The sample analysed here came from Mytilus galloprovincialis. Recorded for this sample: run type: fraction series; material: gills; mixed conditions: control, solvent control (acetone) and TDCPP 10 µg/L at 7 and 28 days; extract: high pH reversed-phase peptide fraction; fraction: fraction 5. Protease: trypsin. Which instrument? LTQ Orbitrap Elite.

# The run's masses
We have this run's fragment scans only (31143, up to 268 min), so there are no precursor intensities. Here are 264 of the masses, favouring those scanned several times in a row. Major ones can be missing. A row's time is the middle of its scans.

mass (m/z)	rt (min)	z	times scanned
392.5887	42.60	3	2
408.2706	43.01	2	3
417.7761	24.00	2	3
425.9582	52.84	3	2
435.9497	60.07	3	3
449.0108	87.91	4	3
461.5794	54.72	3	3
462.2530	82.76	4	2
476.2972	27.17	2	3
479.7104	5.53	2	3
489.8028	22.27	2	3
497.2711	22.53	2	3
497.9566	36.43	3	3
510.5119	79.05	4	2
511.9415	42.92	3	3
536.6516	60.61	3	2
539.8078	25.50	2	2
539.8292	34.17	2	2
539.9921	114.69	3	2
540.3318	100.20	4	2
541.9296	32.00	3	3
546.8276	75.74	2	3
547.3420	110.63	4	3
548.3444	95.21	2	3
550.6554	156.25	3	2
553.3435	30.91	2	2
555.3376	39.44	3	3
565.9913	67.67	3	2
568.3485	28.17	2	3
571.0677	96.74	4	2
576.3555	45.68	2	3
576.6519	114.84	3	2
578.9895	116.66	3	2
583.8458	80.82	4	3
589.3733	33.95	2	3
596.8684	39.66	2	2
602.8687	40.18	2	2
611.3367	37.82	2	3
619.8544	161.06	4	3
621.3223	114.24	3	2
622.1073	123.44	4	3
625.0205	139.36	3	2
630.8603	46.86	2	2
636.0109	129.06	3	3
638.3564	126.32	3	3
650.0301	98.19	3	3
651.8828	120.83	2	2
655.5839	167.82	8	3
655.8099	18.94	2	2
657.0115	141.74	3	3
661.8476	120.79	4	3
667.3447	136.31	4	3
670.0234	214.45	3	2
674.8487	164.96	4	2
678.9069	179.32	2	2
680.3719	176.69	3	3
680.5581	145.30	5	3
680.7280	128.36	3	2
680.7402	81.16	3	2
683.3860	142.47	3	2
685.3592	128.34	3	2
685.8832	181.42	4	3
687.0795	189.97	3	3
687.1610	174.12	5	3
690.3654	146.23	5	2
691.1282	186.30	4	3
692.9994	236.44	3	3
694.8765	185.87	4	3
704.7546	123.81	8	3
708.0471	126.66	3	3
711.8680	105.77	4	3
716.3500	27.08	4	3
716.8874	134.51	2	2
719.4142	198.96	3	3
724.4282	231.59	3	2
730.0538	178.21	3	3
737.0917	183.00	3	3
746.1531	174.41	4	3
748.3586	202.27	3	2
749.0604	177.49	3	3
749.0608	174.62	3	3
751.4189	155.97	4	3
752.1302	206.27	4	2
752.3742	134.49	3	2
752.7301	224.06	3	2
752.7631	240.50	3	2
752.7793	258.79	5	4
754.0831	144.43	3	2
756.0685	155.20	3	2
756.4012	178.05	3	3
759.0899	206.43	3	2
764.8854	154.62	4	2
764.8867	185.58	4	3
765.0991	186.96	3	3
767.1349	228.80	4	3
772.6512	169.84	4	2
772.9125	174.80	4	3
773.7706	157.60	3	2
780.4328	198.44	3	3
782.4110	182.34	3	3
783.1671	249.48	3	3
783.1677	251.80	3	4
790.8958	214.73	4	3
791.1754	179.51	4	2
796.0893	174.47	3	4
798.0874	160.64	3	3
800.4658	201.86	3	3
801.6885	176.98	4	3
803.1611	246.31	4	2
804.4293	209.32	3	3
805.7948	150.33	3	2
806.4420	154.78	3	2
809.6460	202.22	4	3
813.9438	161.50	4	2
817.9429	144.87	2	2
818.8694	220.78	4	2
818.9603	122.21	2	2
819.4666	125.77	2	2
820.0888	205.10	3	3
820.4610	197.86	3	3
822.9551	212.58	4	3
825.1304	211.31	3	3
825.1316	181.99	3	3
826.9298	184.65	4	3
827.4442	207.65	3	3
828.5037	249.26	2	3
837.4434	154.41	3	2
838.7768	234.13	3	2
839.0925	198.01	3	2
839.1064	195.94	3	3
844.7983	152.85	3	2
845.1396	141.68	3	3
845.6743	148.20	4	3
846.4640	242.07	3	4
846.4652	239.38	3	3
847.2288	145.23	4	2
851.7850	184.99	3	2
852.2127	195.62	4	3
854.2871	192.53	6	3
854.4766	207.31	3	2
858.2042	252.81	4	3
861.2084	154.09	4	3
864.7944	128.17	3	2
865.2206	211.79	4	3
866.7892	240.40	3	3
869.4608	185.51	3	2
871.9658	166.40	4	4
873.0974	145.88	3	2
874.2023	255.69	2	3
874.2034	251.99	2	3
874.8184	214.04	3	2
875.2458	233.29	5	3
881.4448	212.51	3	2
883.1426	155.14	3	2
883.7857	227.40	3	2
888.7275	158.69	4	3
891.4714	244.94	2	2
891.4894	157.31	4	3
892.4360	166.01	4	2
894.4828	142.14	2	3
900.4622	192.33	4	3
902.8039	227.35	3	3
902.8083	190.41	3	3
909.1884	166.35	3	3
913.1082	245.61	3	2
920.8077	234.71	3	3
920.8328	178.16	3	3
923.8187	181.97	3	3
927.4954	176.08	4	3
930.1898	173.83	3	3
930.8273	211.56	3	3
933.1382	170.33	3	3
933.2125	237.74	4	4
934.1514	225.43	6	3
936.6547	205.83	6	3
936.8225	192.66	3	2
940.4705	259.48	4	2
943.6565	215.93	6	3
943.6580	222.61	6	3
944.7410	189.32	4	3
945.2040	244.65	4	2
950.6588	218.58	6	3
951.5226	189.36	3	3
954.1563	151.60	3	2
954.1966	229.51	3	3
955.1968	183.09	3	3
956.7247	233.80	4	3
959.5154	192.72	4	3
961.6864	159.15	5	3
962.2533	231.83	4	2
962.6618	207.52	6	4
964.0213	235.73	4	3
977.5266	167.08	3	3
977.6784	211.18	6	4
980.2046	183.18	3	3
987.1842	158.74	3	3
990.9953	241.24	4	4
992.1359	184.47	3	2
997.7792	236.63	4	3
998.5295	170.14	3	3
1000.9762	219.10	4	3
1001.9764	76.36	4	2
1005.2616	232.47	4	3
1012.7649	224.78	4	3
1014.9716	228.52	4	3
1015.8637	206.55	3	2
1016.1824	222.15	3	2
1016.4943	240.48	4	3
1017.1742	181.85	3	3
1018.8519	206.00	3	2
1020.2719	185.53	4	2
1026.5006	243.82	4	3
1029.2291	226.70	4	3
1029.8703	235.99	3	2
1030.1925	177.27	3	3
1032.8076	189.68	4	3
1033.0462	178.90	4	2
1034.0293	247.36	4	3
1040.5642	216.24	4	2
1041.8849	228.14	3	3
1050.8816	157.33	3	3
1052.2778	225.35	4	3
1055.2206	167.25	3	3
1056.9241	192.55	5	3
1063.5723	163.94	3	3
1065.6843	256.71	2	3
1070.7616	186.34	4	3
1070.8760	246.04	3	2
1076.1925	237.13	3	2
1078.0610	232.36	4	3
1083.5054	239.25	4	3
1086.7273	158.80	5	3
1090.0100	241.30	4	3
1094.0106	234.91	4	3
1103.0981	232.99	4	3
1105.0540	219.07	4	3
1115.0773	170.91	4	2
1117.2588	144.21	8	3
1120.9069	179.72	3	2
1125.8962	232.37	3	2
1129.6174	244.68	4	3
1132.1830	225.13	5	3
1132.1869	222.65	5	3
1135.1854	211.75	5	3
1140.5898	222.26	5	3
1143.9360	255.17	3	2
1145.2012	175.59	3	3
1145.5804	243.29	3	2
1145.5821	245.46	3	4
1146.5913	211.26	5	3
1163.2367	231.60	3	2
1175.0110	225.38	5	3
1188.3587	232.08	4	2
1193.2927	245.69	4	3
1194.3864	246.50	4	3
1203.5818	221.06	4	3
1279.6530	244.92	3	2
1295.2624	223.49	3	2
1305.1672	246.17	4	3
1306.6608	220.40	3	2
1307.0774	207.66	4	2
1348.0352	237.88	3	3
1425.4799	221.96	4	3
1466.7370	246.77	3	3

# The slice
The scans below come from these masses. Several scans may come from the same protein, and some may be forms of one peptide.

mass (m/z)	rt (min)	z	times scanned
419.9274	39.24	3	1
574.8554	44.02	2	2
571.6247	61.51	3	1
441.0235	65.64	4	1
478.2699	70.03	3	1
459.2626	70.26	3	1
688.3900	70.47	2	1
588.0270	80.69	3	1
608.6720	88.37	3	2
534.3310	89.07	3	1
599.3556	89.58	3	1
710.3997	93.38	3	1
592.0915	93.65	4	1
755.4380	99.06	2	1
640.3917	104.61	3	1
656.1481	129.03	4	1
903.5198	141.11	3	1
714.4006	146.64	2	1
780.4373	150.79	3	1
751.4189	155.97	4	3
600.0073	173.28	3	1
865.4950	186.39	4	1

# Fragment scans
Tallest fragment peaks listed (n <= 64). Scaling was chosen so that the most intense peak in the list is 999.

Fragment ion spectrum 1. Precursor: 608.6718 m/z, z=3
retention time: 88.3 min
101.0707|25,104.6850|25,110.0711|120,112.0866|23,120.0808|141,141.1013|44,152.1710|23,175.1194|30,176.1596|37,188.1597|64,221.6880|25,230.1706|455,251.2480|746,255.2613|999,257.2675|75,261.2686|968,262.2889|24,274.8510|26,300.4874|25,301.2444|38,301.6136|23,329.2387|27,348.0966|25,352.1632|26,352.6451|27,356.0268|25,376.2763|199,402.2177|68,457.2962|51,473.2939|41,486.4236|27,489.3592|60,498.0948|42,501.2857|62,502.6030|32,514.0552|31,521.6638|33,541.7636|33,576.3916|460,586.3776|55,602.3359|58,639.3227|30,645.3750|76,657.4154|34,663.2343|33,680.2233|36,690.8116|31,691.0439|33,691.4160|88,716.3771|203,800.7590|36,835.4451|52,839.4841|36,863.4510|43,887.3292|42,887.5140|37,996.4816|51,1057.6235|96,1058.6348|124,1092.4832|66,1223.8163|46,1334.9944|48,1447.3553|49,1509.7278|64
Ranked matches: {"(tmt)-DGVTNFNRN(deam)SLK(tmt)": "fairly high, 90%"}
From: Thymosin beta (MGAL_10B004180, A0A8B6DFA7)
Assigned peaks:
576.3916 y3
230.1706 whole tag
716.3771 b5
376.2763 y1
120.0808 imm. F
691.4160 y4
402.2177 b2
501.2857 b3
489.3592 y2
602.3359 b4
835.4451 a6
863.4510 b6
473.2939 a3
112.0866 imm. R-NH3

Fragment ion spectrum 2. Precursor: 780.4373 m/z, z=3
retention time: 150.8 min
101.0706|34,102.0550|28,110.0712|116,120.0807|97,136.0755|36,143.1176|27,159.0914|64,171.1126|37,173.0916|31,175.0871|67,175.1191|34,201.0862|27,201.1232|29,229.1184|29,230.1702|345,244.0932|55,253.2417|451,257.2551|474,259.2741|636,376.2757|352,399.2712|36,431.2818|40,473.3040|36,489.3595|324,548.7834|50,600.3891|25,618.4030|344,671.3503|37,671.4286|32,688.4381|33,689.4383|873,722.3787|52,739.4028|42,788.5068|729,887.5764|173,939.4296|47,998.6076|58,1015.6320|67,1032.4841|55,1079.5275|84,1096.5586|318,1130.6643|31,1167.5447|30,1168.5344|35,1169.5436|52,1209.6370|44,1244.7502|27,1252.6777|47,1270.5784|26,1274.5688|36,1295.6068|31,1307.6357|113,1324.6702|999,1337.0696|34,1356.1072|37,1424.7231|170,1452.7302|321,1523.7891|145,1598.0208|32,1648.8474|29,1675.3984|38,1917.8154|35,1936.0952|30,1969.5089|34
Ranked matches: {"(tmt)-SRHELEDLDQVVAELK(tmt)": "high, 99%"}
From: Centrosomal protein CEP135 (MGAL_10B079780, A0A8B6DNA3)
Assigned peaks:
1324.6702 b9
689.4383 y4
788.5068 y5
376.2757 y1
230.1702 whole tag
618.4030 y3
489.3595 y2
1452.7302 b10
1096.5586 b7
887.5764 y6
110.0712 imm. H
1307.6357 b9-NH3
1079.5275 b7-NH3
1015.6320 y7
998.6076 y7-NH3
244.0932 DQ internal
722.3787 b4-NH3
548.7834 b7++
1209.6370 b8
739.4028 b4
171.1126 VA internal
473.3040 b2
101.0706 imm. Q
671.4286 y4-H2O
1130.6643 y8
173.0916 AE-CO internal
201.1232 DL-CO internal
229.1184 DL internal
102.0550 imm. E
143.1176 VA-CO internal
201.0862 AE internal
600.3891 y3-H2O

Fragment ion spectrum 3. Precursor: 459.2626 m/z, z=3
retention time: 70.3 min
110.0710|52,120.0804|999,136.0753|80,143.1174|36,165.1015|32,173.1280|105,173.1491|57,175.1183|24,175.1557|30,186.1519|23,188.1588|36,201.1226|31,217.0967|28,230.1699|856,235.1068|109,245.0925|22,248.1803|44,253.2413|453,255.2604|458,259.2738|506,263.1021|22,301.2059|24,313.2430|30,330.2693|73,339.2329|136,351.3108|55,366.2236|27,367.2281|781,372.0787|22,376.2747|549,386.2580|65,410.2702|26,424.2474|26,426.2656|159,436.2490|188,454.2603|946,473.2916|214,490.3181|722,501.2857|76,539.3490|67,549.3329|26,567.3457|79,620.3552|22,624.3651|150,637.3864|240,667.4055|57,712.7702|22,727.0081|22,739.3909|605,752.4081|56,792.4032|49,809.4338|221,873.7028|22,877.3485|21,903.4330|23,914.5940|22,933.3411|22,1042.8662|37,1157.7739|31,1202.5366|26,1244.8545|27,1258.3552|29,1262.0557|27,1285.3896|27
Ranked matches: {"(tmt)-HSIGDFNK(tmt)": "high, 99%"}
From: Thymosin beta (MGAL_10B004180, A0A8B6DFA7)
Assigned peaks:
120.0804 imm. F
454.2603 b2
230.1699 whole tag
367.2281 b1
490.3181 y2
739.3909 b5
376.2747 y1
637.3864 y3
809.4338 y5
473.2916 y2-NH3
436.2490 b2-H2O
426.2656 a2
624.3651 b4
339.2329 a1
235.1068 DF-CO internal
173.1280 SI-CO internal
567.3457 b3
539.3490 a3
752.4081 y4
110.0710 imm. H
792.4032 y5-NH3
201.1226 SI internal
549.3329 b3-H2O
263.1021 DF internal
620.3552 y3-NH3

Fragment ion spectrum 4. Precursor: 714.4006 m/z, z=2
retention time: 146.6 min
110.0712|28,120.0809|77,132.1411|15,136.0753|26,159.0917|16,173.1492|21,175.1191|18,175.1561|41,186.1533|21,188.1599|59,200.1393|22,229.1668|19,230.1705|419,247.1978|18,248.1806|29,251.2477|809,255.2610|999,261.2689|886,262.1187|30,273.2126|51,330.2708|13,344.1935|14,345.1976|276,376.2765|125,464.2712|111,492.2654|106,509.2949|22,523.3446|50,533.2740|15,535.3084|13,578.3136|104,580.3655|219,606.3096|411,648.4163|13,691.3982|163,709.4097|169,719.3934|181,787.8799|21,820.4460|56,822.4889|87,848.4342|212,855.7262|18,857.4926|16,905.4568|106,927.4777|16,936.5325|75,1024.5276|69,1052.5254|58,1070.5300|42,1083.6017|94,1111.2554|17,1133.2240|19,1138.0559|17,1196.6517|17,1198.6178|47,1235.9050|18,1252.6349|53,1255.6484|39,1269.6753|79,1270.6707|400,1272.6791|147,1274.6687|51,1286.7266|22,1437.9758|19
Ranked matches: {"(tmt)-DFNIEGFK(tmt)": "high, 99%"}
From: Sperm-associated antigen 8 (MGAL_10B089814, A0A8B6HUQ2)
Assigned peaks:
230.1705 whole tag
606.3096 b3
345.1976 b1
580.3655 y3
848.4342 b5
719.3934 b4
709.4097 y4
691.3982 y4-H2O
376.2765 y1
464.2712 a2
905.4568 b6
492.2654 b2
578.3136 a3
1083.6017 y7
822.4889 y5
120.0809 imm. F
936.5325 y6
1024.5276 a7
1052.5254 b7
820.4460 a5
523.3446 y2

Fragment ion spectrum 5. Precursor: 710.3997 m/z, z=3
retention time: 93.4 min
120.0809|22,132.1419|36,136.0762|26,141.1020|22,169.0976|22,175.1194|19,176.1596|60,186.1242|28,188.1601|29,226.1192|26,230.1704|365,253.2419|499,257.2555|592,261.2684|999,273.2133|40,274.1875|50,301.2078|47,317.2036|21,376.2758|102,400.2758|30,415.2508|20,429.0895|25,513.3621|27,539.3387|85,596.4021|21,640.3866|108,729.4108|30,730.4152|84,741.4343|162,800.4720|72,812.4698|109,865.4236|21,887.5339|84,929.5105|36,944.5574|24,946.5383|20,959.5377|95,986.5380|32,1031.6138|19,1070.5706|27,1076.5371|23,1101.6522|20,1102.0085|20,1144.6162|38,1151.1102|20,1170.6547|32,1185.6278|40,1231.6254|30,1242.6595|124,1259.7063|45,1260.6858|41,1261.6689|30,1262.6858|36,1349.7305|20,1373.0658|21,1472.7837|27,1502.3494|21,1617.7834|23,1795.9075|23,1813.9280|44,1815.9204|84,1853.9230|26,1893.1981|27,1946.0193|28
Ranked matches: {"(tmt)-ANK(tmt)DGPEFATTYK(tmt)": "high, 99%"}
From: Vacuolar protein sorting-associated protein 13A/C (MGAL_10B070249, A0A8B6GML2)
Assigned peaks:
230.1704 whole tag
741.4343 y4
1242.6595 y9
812.4698 y5
640.3866 y3
376.2758 y1
959.5377 y6
539.3387 y2
887.5339 b4
301.2078 b1
1185.6278 y8
273.2133 a1
1170.6547 b7
1472.7837 b10-NH3
1070.5706 y7-H2O
136.0762 imm. Y
944.5574 b5
120.0809 imm. F
415.2508 b2

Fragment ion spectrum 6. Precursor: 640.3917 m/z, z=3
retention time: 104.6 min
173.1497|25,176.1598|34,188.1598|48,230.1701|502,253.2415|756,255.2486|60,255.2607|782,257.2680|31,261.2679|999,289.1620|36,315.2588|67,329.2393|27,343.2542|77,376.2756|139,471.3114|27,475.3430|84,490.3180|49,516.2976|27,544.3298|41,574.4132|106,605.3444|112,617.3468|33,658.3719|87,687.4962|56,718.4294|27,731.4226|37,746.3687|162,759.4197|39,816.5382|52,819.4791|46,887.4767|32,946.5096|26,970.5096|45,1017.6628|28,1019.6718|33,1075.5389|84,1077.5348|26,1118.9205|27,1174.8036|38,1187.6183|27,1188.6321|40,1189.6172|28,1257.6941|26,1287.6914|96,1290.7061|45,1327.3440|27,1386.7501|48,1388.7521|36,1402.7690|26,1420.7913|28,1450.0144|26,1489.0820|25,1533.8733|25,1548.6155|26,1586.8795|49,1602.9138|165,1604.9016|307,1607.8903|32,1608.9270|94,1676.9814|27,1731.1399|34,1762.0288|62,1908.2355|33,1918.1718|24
Ranked matches: {"(tmt)-LQC(cam)DK(tmt)EIVVK(tmt)": "fairly high, 90%"}
From: Centrosomal protein CEP135 (MGAL_10B079780, A0A8B6DNA3)
Assigned peaks:
230.1701 whole tag
746.3687 b4
376.2756 y1
574.4132 y3
475.3430 y2
343.2542 b1
315.2588 a1
687.4962 y4
816.5382 y5
471.3114 b2

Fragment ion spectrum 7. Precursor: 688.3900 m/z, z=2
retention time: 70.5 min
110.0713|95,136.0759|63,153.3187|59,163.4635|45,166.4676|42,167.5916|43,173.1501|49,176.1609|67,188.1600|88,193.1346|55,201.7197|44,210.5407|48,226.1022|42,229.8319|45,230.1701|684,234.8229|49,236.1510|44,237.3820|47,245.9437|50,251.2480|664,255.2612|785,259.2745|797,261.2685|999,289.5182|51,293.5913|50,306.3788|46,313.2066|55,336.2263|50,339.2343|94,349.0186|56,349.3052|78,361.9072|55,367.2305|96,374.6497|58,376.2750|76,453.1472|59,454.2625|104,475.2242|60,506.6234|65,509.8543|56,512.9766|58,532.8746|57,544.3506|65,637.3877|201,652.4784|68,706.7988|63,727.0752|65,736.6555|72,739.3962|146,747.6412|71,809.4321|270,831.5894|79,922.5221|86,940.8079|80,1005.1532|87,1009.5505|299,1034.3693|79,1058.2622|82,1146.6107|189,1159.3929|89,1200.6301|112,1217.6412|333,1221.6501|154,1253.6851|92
Same neutral mass as scan 3, at another charge and at about the same time. Shared peaks include that scan's b1, b2, b5, y1, y3 and y5.
Ranked matches: {"(tmt)-HSIGDFNK(tmt)": "fairly high, 95%"}
From: Thymosin beta (MGAL_10B004180, A0A8B6DFA7)
Assigned peaks:
230.1701 whole tag
1009.5505 y7
809.4321 y5
637.3877 y3
739.3962 b5
454.2625 b2
367.2305 b1
110.0713 imm. H
339.2343 a1
922.5221 y6
376.2750 y1

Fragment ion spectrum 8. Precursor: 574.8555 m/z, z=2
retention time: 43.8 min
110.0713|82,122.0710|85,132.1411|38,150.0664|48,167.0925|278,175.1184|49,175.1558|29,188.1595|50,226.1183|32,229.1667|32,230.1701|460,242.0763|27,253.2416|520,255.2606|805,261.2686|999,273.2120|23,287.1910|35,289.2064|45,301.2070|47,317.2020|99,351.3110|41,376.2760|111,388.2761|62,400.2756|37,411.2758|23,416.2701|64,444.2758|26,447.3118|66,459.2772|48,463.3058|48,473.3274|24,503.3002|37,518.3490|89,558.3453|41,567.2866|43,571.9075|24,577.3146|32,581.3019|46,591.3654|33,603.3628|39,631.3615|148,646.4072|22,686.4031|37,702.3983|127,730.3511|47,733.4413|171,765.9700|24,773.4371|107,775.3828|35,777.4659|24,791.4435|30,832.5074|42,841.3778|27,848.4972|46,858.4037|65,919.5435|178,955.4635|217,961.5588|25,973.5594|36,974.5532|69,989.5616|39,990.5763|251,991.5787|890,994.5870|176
Ranked matches: {"(tmt)-AASVQSK(tmt)": "medium, 70%"}
From: ATP-binding cassette, subfamily F, member 3 (MGAL_10B037500, A0A8B6CGB8), if the peptide is right
Assigned peaks:
230.1701 whole tag
376.2760 y1
773.4371 b6
459.2772 b3
463.3058 y2
301.2070 b1
848.4972 y6
558.3453 b4
686.4031 b5
591.3654 y3
777.4659 y5
273.2120 a1

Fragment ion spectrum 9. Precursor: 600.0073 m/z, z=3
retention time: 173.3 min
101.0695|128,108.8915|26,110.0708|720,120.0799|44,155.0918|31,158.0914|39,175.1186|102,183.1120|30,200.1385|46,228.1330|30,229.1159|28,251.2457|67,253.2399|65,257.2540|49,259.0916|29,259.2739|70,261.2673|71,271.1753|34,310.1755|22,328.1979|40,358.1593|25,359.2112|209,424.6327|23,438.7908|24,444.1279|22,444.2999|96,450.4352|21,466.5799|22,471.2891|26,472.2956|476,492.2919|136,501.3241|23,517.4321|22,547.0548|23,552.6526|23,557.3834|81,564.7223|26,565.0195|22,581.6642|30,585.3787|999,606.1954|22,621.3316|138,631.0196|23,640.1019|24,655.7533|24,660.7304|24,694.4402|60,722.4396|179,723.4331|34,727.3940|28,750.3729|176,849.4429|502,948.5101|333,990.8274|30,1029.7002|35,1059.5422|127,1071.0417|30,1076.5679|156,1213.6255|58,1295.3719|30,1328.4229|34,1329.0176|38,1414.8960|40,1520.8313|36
Ranked matches: {"(tmt)-ELIHQVVEEFGIR": "high, 99%"}
From: Sentrin-specific protease 8 (MGAL_10B079690, A0A8B6GK20)
Assigned peaks:
585.3787 b3
110.0708 imm. H
849.4429 y7
472.2956 b2
948.5101 y8
359.2112 b1
722.4396 b4
750.3729 y6
1076.5679 y9
621.3316 y5
492.2919 y4
101.0695 imm. Q
1059.5422 y9-NH3
175.1186 y1
444.2999 a2
557.3834 a3
694.4402 a4
1213.6255 y10
200.1385 QV-CO internal
120.0799 imm. F
328.1979 y3-NH3
158.0914 y1-NH3
271.1753 y2-NH3
228.1330 QV internal
259.0916 EE internal
229.1159 VE internal
727.3940 b10++
358.1593 VEE internal

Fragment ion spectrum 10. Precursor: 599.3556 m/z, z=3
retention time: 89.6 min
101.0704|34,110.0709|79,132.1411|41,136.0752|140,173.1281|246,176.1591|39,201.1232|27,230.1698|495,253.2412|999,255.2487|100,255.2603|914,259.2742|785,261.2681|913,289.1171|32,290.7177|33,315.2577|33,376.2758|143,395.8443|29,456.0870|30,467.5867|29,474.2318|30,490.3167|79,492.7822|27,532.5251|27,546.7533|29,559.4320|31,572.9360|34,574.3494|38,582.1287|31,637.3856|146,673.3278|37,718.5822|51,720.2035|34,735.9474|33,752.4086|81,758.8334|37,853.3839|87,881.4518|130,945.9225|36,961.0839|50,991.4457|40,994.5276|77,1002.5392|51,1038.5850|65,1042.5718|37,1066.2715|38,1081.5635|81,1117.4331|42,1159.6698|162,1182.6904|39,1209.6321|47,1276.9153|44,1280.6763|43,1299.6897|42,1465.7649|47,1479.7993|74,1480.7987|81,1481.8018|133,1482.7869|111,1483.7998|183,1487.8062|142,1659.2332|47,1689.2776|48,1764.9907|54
Ranked matches: {"(tmt)-K(tmt)QSIEDFNK(tmt)": "fairly high, 90%"}
From: Thymosin beta (MGAL_10B004180, A0A8B6DFA7)
Assigned peaks:
230.1698 whole tag
1159.6698 b6
637.3856 y3
376.2758 y1
881.4518 y5
1081.5635 y7
752.4086 y4
490.3167 y2
994.5276 y6
1209.6321 y8
101.0704 imm. Q
559.4320 a1

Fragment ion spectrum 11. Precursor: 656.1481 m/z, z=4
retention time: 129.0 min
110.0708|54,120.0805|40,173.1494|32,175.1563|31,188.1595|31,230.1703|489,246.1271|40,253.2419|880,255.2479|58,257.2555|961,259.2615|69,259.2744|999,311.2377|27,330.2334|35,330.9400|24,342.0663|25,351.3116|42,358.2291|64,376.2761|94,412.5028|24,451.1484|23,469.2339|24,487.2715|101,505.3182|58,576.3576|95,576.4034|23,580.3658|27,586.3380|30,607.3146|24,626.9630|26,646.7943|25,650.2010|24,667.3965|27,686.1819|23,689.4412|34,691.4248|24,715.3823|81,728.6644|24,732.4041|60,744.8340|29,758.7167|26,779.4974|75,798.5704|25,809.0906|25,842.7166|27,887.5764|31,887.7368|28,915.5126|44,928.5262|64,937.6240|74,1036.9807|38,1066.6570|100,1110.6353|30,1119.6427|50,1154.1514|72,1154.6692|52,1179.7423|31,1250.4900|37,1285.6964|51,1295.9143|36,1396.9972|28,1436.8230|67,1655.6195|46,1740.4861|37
Ranked matches: {"(tmt)-QEVEK(tmt)IQEIEGFK(tmt)K(tmt)": "fairly high, 90%"}
From: Thymosin beta (MGAL_10B004180, A0A8B6DFA7)
Assigned peaks:
230.1703 whole tag
487.2715 b2
1066.6570 y5
376.2761 y1
715.3823 b4
937.6240 y4
358.2291 b1
120.0805 imm. F
330.2334 a1
1179.7423 y6
586.3380 b3

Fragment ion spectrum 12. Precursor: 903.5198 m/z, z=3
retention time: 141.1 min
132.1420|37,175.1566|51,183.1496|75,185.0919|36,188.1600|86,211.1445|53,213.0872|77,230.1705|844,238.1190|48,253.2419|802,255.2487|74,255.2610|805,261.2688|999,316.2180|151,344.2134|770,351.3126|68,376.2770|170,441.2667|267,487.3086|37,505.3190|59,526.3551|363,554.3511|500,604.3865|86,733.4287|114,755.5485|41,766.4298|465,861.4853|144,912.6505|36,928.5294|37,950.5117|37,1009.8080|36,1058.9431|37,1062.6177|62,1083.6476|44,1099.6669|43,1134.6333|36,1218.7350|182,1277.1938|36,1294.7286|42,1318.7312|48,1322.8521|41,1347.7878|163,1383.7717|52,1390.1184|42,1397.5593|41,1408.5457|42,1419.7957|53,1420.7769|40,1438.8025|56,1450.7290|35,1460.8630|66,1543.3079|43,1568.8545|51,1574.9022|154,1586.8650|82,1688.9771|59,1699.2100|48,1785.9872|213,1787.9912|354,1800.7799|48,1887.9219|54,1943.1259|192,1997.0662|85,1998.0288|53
Ranked matches: {"(tmt)-NPLPDPSAINLEK(tmt)QEVEK(tmt)": "high, 99%"}
From: a variant or close relative of Thymosin beta (MGAL_10B004180, A0A8B6DFA7)
Assigned peaks:
230.1705 whole tag
344.2134 b1
554.3511 b3
766.4298 b5
526.3551 a3
441.2667 b2
1943.1259 y13
1218.7350 y6
376.2770 y1
1347.7878 y7
1574.9022 y9
316.2180 a1
861.4853 y5
733.4287 y4
604.3865 y3
1460.8630 y8
505.3190 y2
487.3086 y2-H2O
950.5117 b7
1134.6333 b9

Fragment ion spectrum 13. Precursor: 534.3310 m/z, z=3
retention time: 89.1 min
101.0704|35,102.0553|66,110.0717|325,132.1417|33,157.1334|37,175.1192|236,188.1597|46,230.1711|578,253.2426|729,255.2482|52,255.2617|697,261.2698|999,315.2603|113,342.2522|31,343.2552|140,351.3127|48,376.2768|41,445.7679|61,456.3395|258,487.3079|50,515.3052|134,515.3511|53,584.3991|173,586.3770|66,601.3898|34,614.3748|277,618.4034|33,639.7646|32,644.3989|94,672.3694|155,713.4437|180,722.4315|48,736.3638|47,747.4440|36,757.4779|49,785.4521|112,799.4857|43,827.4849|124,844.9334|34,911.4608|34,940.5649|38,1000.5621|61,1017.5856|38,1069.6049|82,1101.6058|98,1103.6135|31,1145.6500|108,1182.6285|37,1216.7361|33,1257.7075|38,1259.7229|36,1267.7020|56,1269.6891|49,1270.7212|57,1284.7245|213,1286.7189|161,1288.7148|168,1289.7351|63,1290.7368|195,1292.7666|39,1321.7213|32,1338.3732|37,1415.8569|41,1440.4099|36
Ranked matches: {"(tmt)-LLQENIEK(tmt)R": "high, 99%"}
From: Uncharacterized protein (MGAL_10B016630, A0A8B6BFP3)
Assigned peaks:
230.1711 whole tag
456.3395 b2
175.1192 y1
713.4437 b4
584.3991 b3
343.2552 b1
827.4849 b5
315.2603 a1
1145.6500 y7
644.3989 y3-NH3
1069.6049 b7
102.0553 imm. E
1000.5621 y6-NH3
515.3511 y2-NH3
757.4779 y4-NH3
799.4857 a5
940.5649 b6
1017.5856 y6
101.0704 imm. Q

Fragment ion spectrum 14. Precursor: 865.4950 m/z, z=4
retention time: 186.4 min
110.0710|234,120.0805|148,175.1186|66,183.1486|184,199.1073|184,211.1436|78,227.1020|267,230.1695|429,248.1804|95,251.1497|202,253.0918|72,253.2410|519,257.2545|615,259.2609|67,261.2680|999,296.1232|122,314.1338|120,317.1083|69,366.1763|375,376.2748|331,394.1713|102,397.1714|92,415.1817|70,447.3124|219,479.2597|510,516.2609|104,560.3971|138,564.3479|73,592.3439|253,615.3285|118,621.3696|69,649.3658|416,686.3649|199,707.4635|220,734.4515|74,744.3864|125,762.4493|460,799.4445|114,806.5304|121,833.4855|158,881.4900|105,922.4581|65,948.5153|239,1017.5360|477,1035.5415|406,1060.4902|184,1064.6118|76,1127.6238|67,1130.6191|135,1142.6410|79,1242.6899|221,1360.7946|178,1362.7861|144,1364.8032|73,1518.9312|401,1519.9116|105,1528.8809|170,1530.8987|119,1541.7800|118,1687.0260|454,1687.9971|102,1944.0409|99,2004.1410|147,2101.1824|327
Ranked matches: {"LHDLIGLADSIPLPESTPAPK(tmt)EEVFLAK(tmt)": "high, 99%"}
From: Vacuolar protein sorting-associated protein 13A/C (MGAL_10B070249, A0A8B6GML2)
Assigned peaks:
479.2597 b4
1017.5360 b10-H2O
762.4493 b7
1687.0260 y11
230.1695 whole tag
649.3658 b6
1035.5415 b10
1518.9312 y9
366.1763 b3
376.2748 y1
2101.1824 y15
227.1020 PE internal
592.3439 b5
948.5153 b9
110.0710 imm. H
707.4635 y4
447.3124 y2
251.1497 b2
199.1073 TP internal
183.1486 IP-CO internal
833.4855 b8
120.0805 imm. F
2004.1410 y14
560.3971 y3
1130.6191 b11-H2O
296.1232 PES-H2O internal
806.5304 y5
314.1338 PES internal
881.4900 PAPK(tmt)EE internal
211.1436 IP internal
1064.6118 y7
734.4515 a7
564.3479 a5
253.0918 HD internal
415.1817 PEST internal
621.3696 a6

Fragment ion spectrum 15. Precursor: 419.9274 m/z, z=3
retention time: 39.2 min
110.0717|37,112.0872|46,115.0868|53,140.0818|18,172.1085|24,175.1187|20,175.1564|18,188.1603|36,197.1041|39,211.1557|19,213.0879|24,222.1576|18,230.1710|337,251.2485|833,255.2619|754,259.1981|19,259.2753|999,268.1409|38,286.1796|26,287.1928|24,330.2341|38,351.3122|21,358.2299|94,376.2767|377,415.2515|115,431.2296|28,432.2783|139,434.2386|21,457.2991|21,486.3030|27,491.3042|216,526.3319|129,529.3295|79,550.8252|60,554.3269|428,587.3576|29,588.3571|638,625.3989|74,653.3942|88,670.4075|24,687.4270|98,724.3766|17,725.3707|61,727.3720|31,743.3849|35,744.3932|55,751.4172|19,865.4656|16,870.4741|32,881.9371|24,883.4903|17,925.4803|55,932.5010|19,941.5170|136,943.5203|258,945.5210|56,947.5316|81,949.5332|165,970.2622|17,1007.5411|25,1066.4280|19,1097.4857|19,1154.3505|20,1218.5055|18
Ranked matches: {"(tmt)-GAGRVPDK(tmt)": "high, 99%"}
From: Uncharacterized protein (MGAL_10B086648, A0A8B6DSF9)
Assigned peaks:
588.3571 y3
554.3269 b4-NH3
376.2767 y1
230.1710 whole tag
491.3042 y2
415.2515 b3
687.4270 y4
358.2299 b2
653.3942 b5-NH3
112.0872 imm. R-NH3
330.2341 a2
286.1796 b4++
287.1928 b1
259.1981 a1

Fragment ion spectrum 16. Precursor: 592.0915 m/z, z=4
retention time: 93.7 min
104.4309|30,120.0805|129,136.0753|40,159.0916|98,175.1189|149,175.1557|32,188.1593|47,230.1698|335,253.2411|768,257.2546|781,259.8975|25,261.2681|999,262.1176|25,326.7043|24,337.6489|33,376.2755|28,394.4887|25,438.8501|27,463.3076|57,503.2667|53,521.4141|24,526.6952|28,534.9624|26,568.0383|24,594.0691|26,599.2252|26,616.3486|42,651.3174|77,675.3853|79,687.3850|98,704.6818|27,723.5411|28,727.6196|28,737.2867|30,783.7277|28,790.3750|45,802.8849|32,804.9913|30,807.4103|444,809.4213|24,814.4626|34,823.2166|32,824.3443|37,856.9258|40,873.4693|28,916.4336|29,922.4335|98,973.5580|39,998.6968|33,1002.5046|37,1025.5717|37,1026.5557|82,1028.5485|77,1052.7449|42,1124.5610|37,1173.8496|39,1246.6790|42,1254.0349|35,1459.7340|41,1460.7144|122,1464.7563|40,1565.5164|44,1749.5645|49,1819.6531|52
Ranked matches: {"(tmt)-K(tmt)EQELK(tmt)DGVTNFNR": "medium, 80%"}
From: Thymosin beta (MGAL_10B004180, A0A8B6DFA7), if the peptide is right
Assigned peaks:
807.4103 y7
230.1698 whole tag
175.1189 y1
120.0805 imm. F
922.4335 y8
651.3174 y5
790.3750 y7-NH3
973.5580 b4

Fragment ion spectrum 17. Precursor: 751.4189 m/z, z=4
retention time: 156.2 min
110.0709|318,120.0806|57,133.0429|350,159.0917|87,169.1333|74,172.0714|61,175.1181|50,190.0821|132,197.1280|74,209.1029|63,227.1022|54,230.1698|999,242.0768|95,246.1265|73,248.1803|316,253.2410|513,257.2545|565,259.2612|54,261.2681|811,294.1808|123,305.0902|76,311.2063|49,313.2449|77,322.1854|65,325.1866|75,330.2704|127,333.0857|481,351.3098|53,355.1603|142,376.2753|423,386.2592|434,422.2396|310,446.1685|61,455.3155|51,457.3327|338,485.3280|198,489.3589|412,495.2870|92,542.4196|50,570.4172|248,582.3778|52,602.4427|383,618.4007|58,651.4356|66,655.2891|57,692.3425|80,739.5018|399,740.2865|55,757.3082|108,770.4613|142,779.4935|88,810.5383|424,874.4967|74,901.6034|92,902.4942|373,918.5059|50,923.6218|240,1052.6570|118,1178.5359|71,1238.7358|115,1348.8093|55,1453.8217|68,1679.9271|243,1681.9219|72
Ranked matches: {"DGC(cam)IVK(tmt)PPVQPETNWEIAHLIK(tmt)": "high, 99%"}
From: Proteasome subunit beta (MGAL_10B037470, A0A8B6BMX1)
Assigned peaks:
230.1698 whole tag
333.0857 b3
810.5383 y5
376.2753 y1
489.3589 y2
739.5018 y4
602.4427 y3
902.4942 b6
133.0429 imm. C(cam)
110.0709 imm. H
422.2396 PPVQ internal
570.4172 IVK(tmt) internal
1679.9271 y12
923.6218 y6
355.1603 QPE internal
294.1808 PPV internal
1052.6570 y7
1238.7358 y8
757.3082 PETNWE internal
159.0917 imm. W
305.0902 a3
325.1866 PVQ internal
874.4967 a6
1453.8217 y10
651.4356 VK(tmt)PP internal
322.1854 IAH internal
446.1685 b4

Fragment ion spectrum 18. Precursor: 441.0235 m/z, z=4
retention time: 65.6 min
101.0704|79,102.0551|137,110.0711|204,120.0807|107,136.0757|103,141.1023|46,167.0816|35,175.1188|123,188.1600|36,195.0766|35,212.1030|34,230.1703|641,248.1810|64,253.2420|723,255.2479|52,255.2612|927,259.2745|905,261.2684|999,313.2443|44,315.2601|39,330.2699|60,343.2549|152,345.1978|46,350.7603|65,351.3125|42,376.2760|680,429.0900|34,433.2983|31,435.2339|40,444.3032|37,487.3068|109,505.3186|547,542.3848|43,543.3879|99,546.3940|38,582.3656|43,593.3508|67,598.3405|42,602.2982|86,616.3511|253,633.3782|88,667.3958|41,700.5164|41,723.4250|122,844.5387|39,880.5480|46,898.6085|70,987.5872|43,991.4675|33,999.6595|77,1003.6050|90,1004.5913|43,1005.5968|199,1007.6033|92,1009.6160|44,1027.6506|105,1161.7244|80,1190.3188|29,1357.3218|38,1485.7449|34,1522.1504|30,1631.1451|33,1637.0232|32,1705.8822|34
Ranked matches: {"(tmt)-LK(tmt)PTETQEK(tmt)": "high, 99%"}
From: Thymosin beta (MGAL_10B004180, A0A8B6DFA7)
Assigned peaks:
376.2760 y1
230.1703 whole tag
505.3186 y2
616.3511 y3-NH3
343.2549 b1
102.0551 imm. E
487.3068 y2-H2O
1027.6506 b5
633.3782 y3
101.0704 imm. Q
999.6595 a5
898.6085 b4
350.7603 b2++
700.5164 b2
315.2601 a1

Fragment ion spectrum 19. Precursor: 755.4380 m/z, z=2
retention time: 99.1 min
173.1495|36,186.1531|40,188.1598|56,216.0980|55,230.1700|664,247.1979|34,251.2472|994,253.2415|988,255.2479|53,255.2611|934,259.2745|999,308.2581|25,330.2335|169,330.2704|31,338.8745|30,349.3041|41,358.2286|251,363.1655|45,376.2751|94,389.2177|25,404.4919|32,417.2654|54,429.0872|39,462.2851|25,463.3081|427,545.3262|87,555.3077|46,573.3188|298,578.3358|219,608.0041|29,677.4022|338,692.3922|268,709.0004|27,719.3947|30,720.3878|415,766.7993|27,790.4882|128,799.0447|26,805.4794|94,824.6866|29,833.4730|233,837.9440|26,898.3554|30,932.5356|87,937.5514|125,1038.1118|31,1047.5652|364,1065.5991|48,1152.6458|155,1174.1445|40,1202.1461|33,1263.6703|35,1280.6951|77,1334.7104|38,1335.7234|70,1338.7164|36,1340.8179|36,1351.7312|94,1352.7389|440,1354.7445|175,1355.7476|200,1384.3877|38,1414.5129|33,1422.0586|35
Ranked matches: {"(tmt)-QSQFIVDSK(tmt)": "high, 99%"}
From: ODAD1 central coiled coil region domain-containing protein (MGAL_10B008103, A0A8B6EZQ0)
Assigned peaks:
230.1700 whole tag
463.3081 y2
720.3878 b4
1047.5652 b7
677.4022 y4
573.3188 b3
692.3922 a4
358.2286 b1
833.4730 b5
578.3358 y3
330.2335 a1
1152.6458 y8
790.4882 y5
937.5514 y6
376.2751 y1
805.4794 a5
932.5356 b6
545.3262 a3
417.2654 a2
555.3077 b3-H2O
363.1655 SQF internal
389.2177 QFI internal

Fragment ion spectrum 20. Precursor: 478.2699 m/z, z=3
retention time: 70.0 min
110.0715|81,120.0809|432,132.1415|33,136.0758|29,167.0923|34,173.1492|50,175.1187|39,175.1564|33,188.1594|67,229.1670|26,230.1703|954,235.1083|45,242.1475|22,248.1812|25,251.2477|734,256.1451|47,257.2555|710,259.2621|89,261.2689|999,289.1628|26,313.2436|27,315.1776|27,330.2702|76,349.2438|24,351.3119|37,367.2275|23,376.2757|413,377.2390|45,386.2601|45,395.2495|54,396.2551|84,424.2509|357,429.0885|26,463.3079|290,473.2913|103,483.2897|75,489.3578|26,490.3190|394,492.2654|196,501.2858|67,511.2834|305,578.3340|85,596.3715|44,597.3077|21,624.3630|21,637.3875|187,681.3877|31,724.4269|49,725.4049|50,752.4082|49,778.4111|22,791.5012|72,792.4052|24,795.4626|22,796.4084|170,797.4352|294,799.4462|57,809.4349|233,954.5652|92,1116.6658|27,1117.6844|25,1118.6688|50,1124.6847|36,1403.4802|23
Relative to scan 3, the neutral mass is about 57.02 Da heavier. The peaks in common include that scan's y1, y2, y3, y4 and y5. Moved by the same mass: scan 3's b1 to 424.2509, b2 to 511.2834, b3 to 624.3630, b4 to 681.3877, b5 to 796.4084.
Ranked matches: {"(tmt)-H(cam)SIGDFNK(tmt)": "medium, 75%"}
From: Thymosin beta (MGAL_10B004180, A0A8B6DFA7), if the peptide is right
Assigned peaks:
230.1703 whole tag
120.0809 imm. F
376.2757 y1
490.3190 y2
424.2509 b1
511.2834 b2
809.4349 y5
637.3875 y3
796.4084 b5
473.2913 y2-NH3
396.2551 a1
110.0715 imm. H
483.2897 a2
752.4082 y4
256.1451 b2++
596.3715 a3
681.3877 b4
792.4052 y5-NH3
778.4111 b5-H2O
624.3630 b3

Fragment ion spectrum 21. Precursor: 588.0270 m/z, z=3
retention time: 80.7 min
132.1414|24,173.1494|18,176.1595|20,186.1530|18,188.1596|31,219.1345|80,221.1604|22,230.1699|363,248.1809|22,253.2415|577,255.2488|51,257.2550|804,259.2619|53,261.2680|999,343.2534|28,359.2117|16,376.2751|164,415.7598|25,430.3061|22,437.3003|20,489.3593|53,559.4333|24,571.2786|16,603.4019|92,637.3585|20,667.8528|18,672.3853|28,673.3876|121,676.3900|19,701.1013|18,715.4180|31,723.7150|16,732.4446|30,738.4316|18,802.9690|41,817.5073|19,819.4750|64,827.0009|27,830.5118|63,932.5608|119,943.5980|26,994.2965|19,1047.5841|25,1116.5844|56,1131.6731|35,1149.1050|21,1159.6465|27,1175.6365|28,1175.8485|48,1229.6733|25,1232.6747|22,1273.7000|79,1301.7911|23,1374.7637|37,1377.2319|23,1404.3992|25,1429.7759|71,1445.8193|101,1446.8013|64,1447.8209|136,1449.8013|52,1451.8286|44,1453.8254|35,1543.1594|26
Ranked matches: {"(tmt)-K(tmt)QDLSENIK(tmt)": "high, 99%"}
From: Uncharacterized protein (MGAL_10B046198, A0A8B6DUF4)
Assigned peaks:
230.1699 whole tag
376.2751 y1
932.5608 y6
603.4019 y3
819.4750 y5
830.5118 b3
489.3593 y2
715.4180 y4-NH3
732.4446 y4
1175.6365 y8
943.5980 b4
415.7598 b3++
1047.5841 y7
559.4333 a1
637.3585 b7++

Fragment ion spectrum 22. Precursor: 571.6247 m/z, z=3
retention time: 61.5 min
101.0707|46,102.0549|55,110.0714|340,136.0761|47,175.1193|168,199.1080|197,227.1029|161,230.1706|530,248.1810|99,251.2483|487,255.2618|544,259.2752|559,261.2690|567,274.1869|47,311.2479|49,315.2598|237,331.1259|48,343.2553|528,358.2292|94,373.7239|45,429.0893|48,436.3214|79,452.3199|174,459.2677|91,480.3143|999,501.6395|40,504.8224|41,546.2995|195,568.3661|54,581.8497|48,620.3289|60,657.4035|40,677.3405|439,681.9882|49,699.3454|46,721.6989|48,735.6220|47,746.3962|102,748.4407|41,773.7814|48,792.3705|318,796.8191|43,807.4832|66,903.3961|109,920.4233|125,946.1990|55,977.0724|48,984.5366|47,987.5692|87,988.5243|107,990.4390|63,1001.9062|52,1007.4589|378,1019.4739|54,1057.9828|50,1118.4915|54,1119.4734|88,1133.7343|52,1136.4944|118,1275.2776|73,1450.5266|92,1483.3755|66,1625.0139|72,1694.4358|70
Ranked matches: {"(tmt)-IHPESQDMSANVR": "high, 99%"}
From: Vacuolar protein sorting-associated protein 13A/C (MGAL_10B070249, A0A8B6GML2)
Assigned peaks:
480.3143 b2
230.1706 whole tag
343.2553 b1
677.3405 y6
1007.4589 y9
110.0714 imm. H
792.3705 y7
315.2598 a1
199.1080 PE-CO internal
546.2995 y5
452.3199 a2
175.1193 y1
227.1029 PE internal
920.4233 y8
1136.4944 y10
903.3961 y8-NH3
459.2677 y4
1119.4734 y10-NH3
990.4390 y9-NH3
102.0549 imm. E
1118.4915 y10-H2O
331.1259 SQD internal
274.1869 y2
101.0707 imm. Q

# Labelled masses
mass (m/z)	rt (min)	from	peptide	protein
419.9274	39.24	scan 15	(tmt)-GAGRVPDK(tmt)	Uncharacterized protein (A0A8B6DSF9)
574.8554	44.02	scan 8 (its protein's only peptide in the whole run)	(tmt)-AASVQSK(tmt) (uncertain)	ATP-binding cassette, subfamily F, member 3 (A0A8B6CGB8), if the peptide is right (rests on one peptide)
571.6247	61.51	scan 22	(tmt)-IHPESQDMSANVR	Vacuolar protein sorting-associated protein 13A/C (A0A8B6GML2)
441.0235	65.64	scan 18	(tmt)-LK(tmt)PTETQEK(tmt)	Thymosin beta (A0A8B6DFA7)
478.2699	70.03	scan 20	(tmt)-H(cam)SIGDFNK(tmt) (uncertain)	Thymosin beta (A0A8B6DFA7), if the peptide is right
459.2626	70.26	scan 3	(tmt)-HSIGDFNK(tmt)	Thymosin beta (A0A8B6DFA7)
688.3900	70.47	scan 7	(tmt)-HSIGDFNK(tmt)	Thymosin beta (A0A8B6DFA7)
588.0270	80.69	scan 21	(tmt)-K(tmt)QDLSENIK(tmt)	Uncharacterized protein (A0A8B6DUF4)
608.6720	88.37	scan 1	(tmt)-DGVTNFNRN(deam)SLK(tmt)	Thymosin beta (A0A8B6DFA7)
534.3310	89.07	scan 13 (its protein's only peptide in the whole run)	(tmt)-LLQENIEK(tmt)R	Uncharacterized protein (A0A8B6BFP3) (rests on one peptide)
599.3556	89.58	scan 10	(tmt)-K(tmt)QSIEDFNK(tmt)	Thymosin beta (A0A8B6DFA7)
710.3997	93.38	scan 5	(tmt)-ANK(tmt)DGPEFATTYK(tmt)	Vacuolar protein sorting-associated protein 13A/C (A0A8B6GML2)
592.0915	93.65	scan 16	(tmt)-K(tmt)EQELK(tmt)DGVTNFNR (uncertain)	Thymosin beta (A0A8B6DFA7), if the peptide is right
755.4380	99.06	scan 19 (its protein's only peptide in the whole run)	(tmt)-QSQFIVDSK(tmt)	ODAD1 central coiled coil region domain-containing protein (A0A8B6EZQ0) (rests on one peptide)
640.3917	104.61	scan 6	(tmt)-LQC(cam)DK(tmt)EIVVK(tmt)	Centrosomal protein CEP135 (A0A8B6DNA3)
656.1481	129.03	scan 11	(tmt)-QEVEK(tmt)IQEIEGFK(tmt)K(tmt)	Thymosin beta (A0A8B6DFA7)
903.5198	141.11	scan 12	(tmt)-NPLPDPSAINLEK(tmt)QEVEK(tmt)	a variant or close relative of Thymosin beta (A0A8B6DFA7)
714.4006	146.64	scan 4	(tmt)-DFNIEGFK(tmt)	Sperm-associated antigen 8 (A0A8B6HUQ2)
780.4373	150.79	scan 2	(tmt)-SRHELEDLDQVVAELK(tmt)	Centrosomal protein CEP135 (A0A8B6DNA3)
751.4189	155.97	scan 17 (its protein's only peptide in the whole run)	DGC(cam)IVK(tmt)PPVQPETNWEIAHLIK(tmt)	Proteasome subunit beta (A0A8B6BMX1) (rests on one peptide)
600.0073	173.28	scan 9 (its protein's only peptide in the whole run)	(tmt)-ELIHQVVEEFGIR	Sentrin-specific protease 8 (A0A8B6GK20) (rests on one peptide)
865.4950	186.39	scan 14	LHDLIGLADSIPLPESTPAPK(tmt)EEVFLAK(tmt)	Vacuolar protein sorting-associated protein 13A/C (A0A8B6GML2)

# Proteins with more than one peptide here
- Scans 1, 3, 7, 10, 11, 12 and 18: 6 peptides of Thymosin beta (MGAL_10B004180, A0A8B6DFA7) or of its close relatives. Scans 16 and 20 may belong here too.
- Scans 2 and 6: 2 peptides of Centrosomal protein CEP135 (MGAL_10B079780, A0A8B6DNA3). These scans cover residues 341-350 and 366-381 of its 566 residues.
- Scans 5, 14 and 22: 3 peptides of Vacuolar protein sorting-associated protein 13A/C (MGAL_10B070249, A0A8B6GML2). These scans cover residues 794-821, 965-977 and 1594-1606 of its 2456 residues.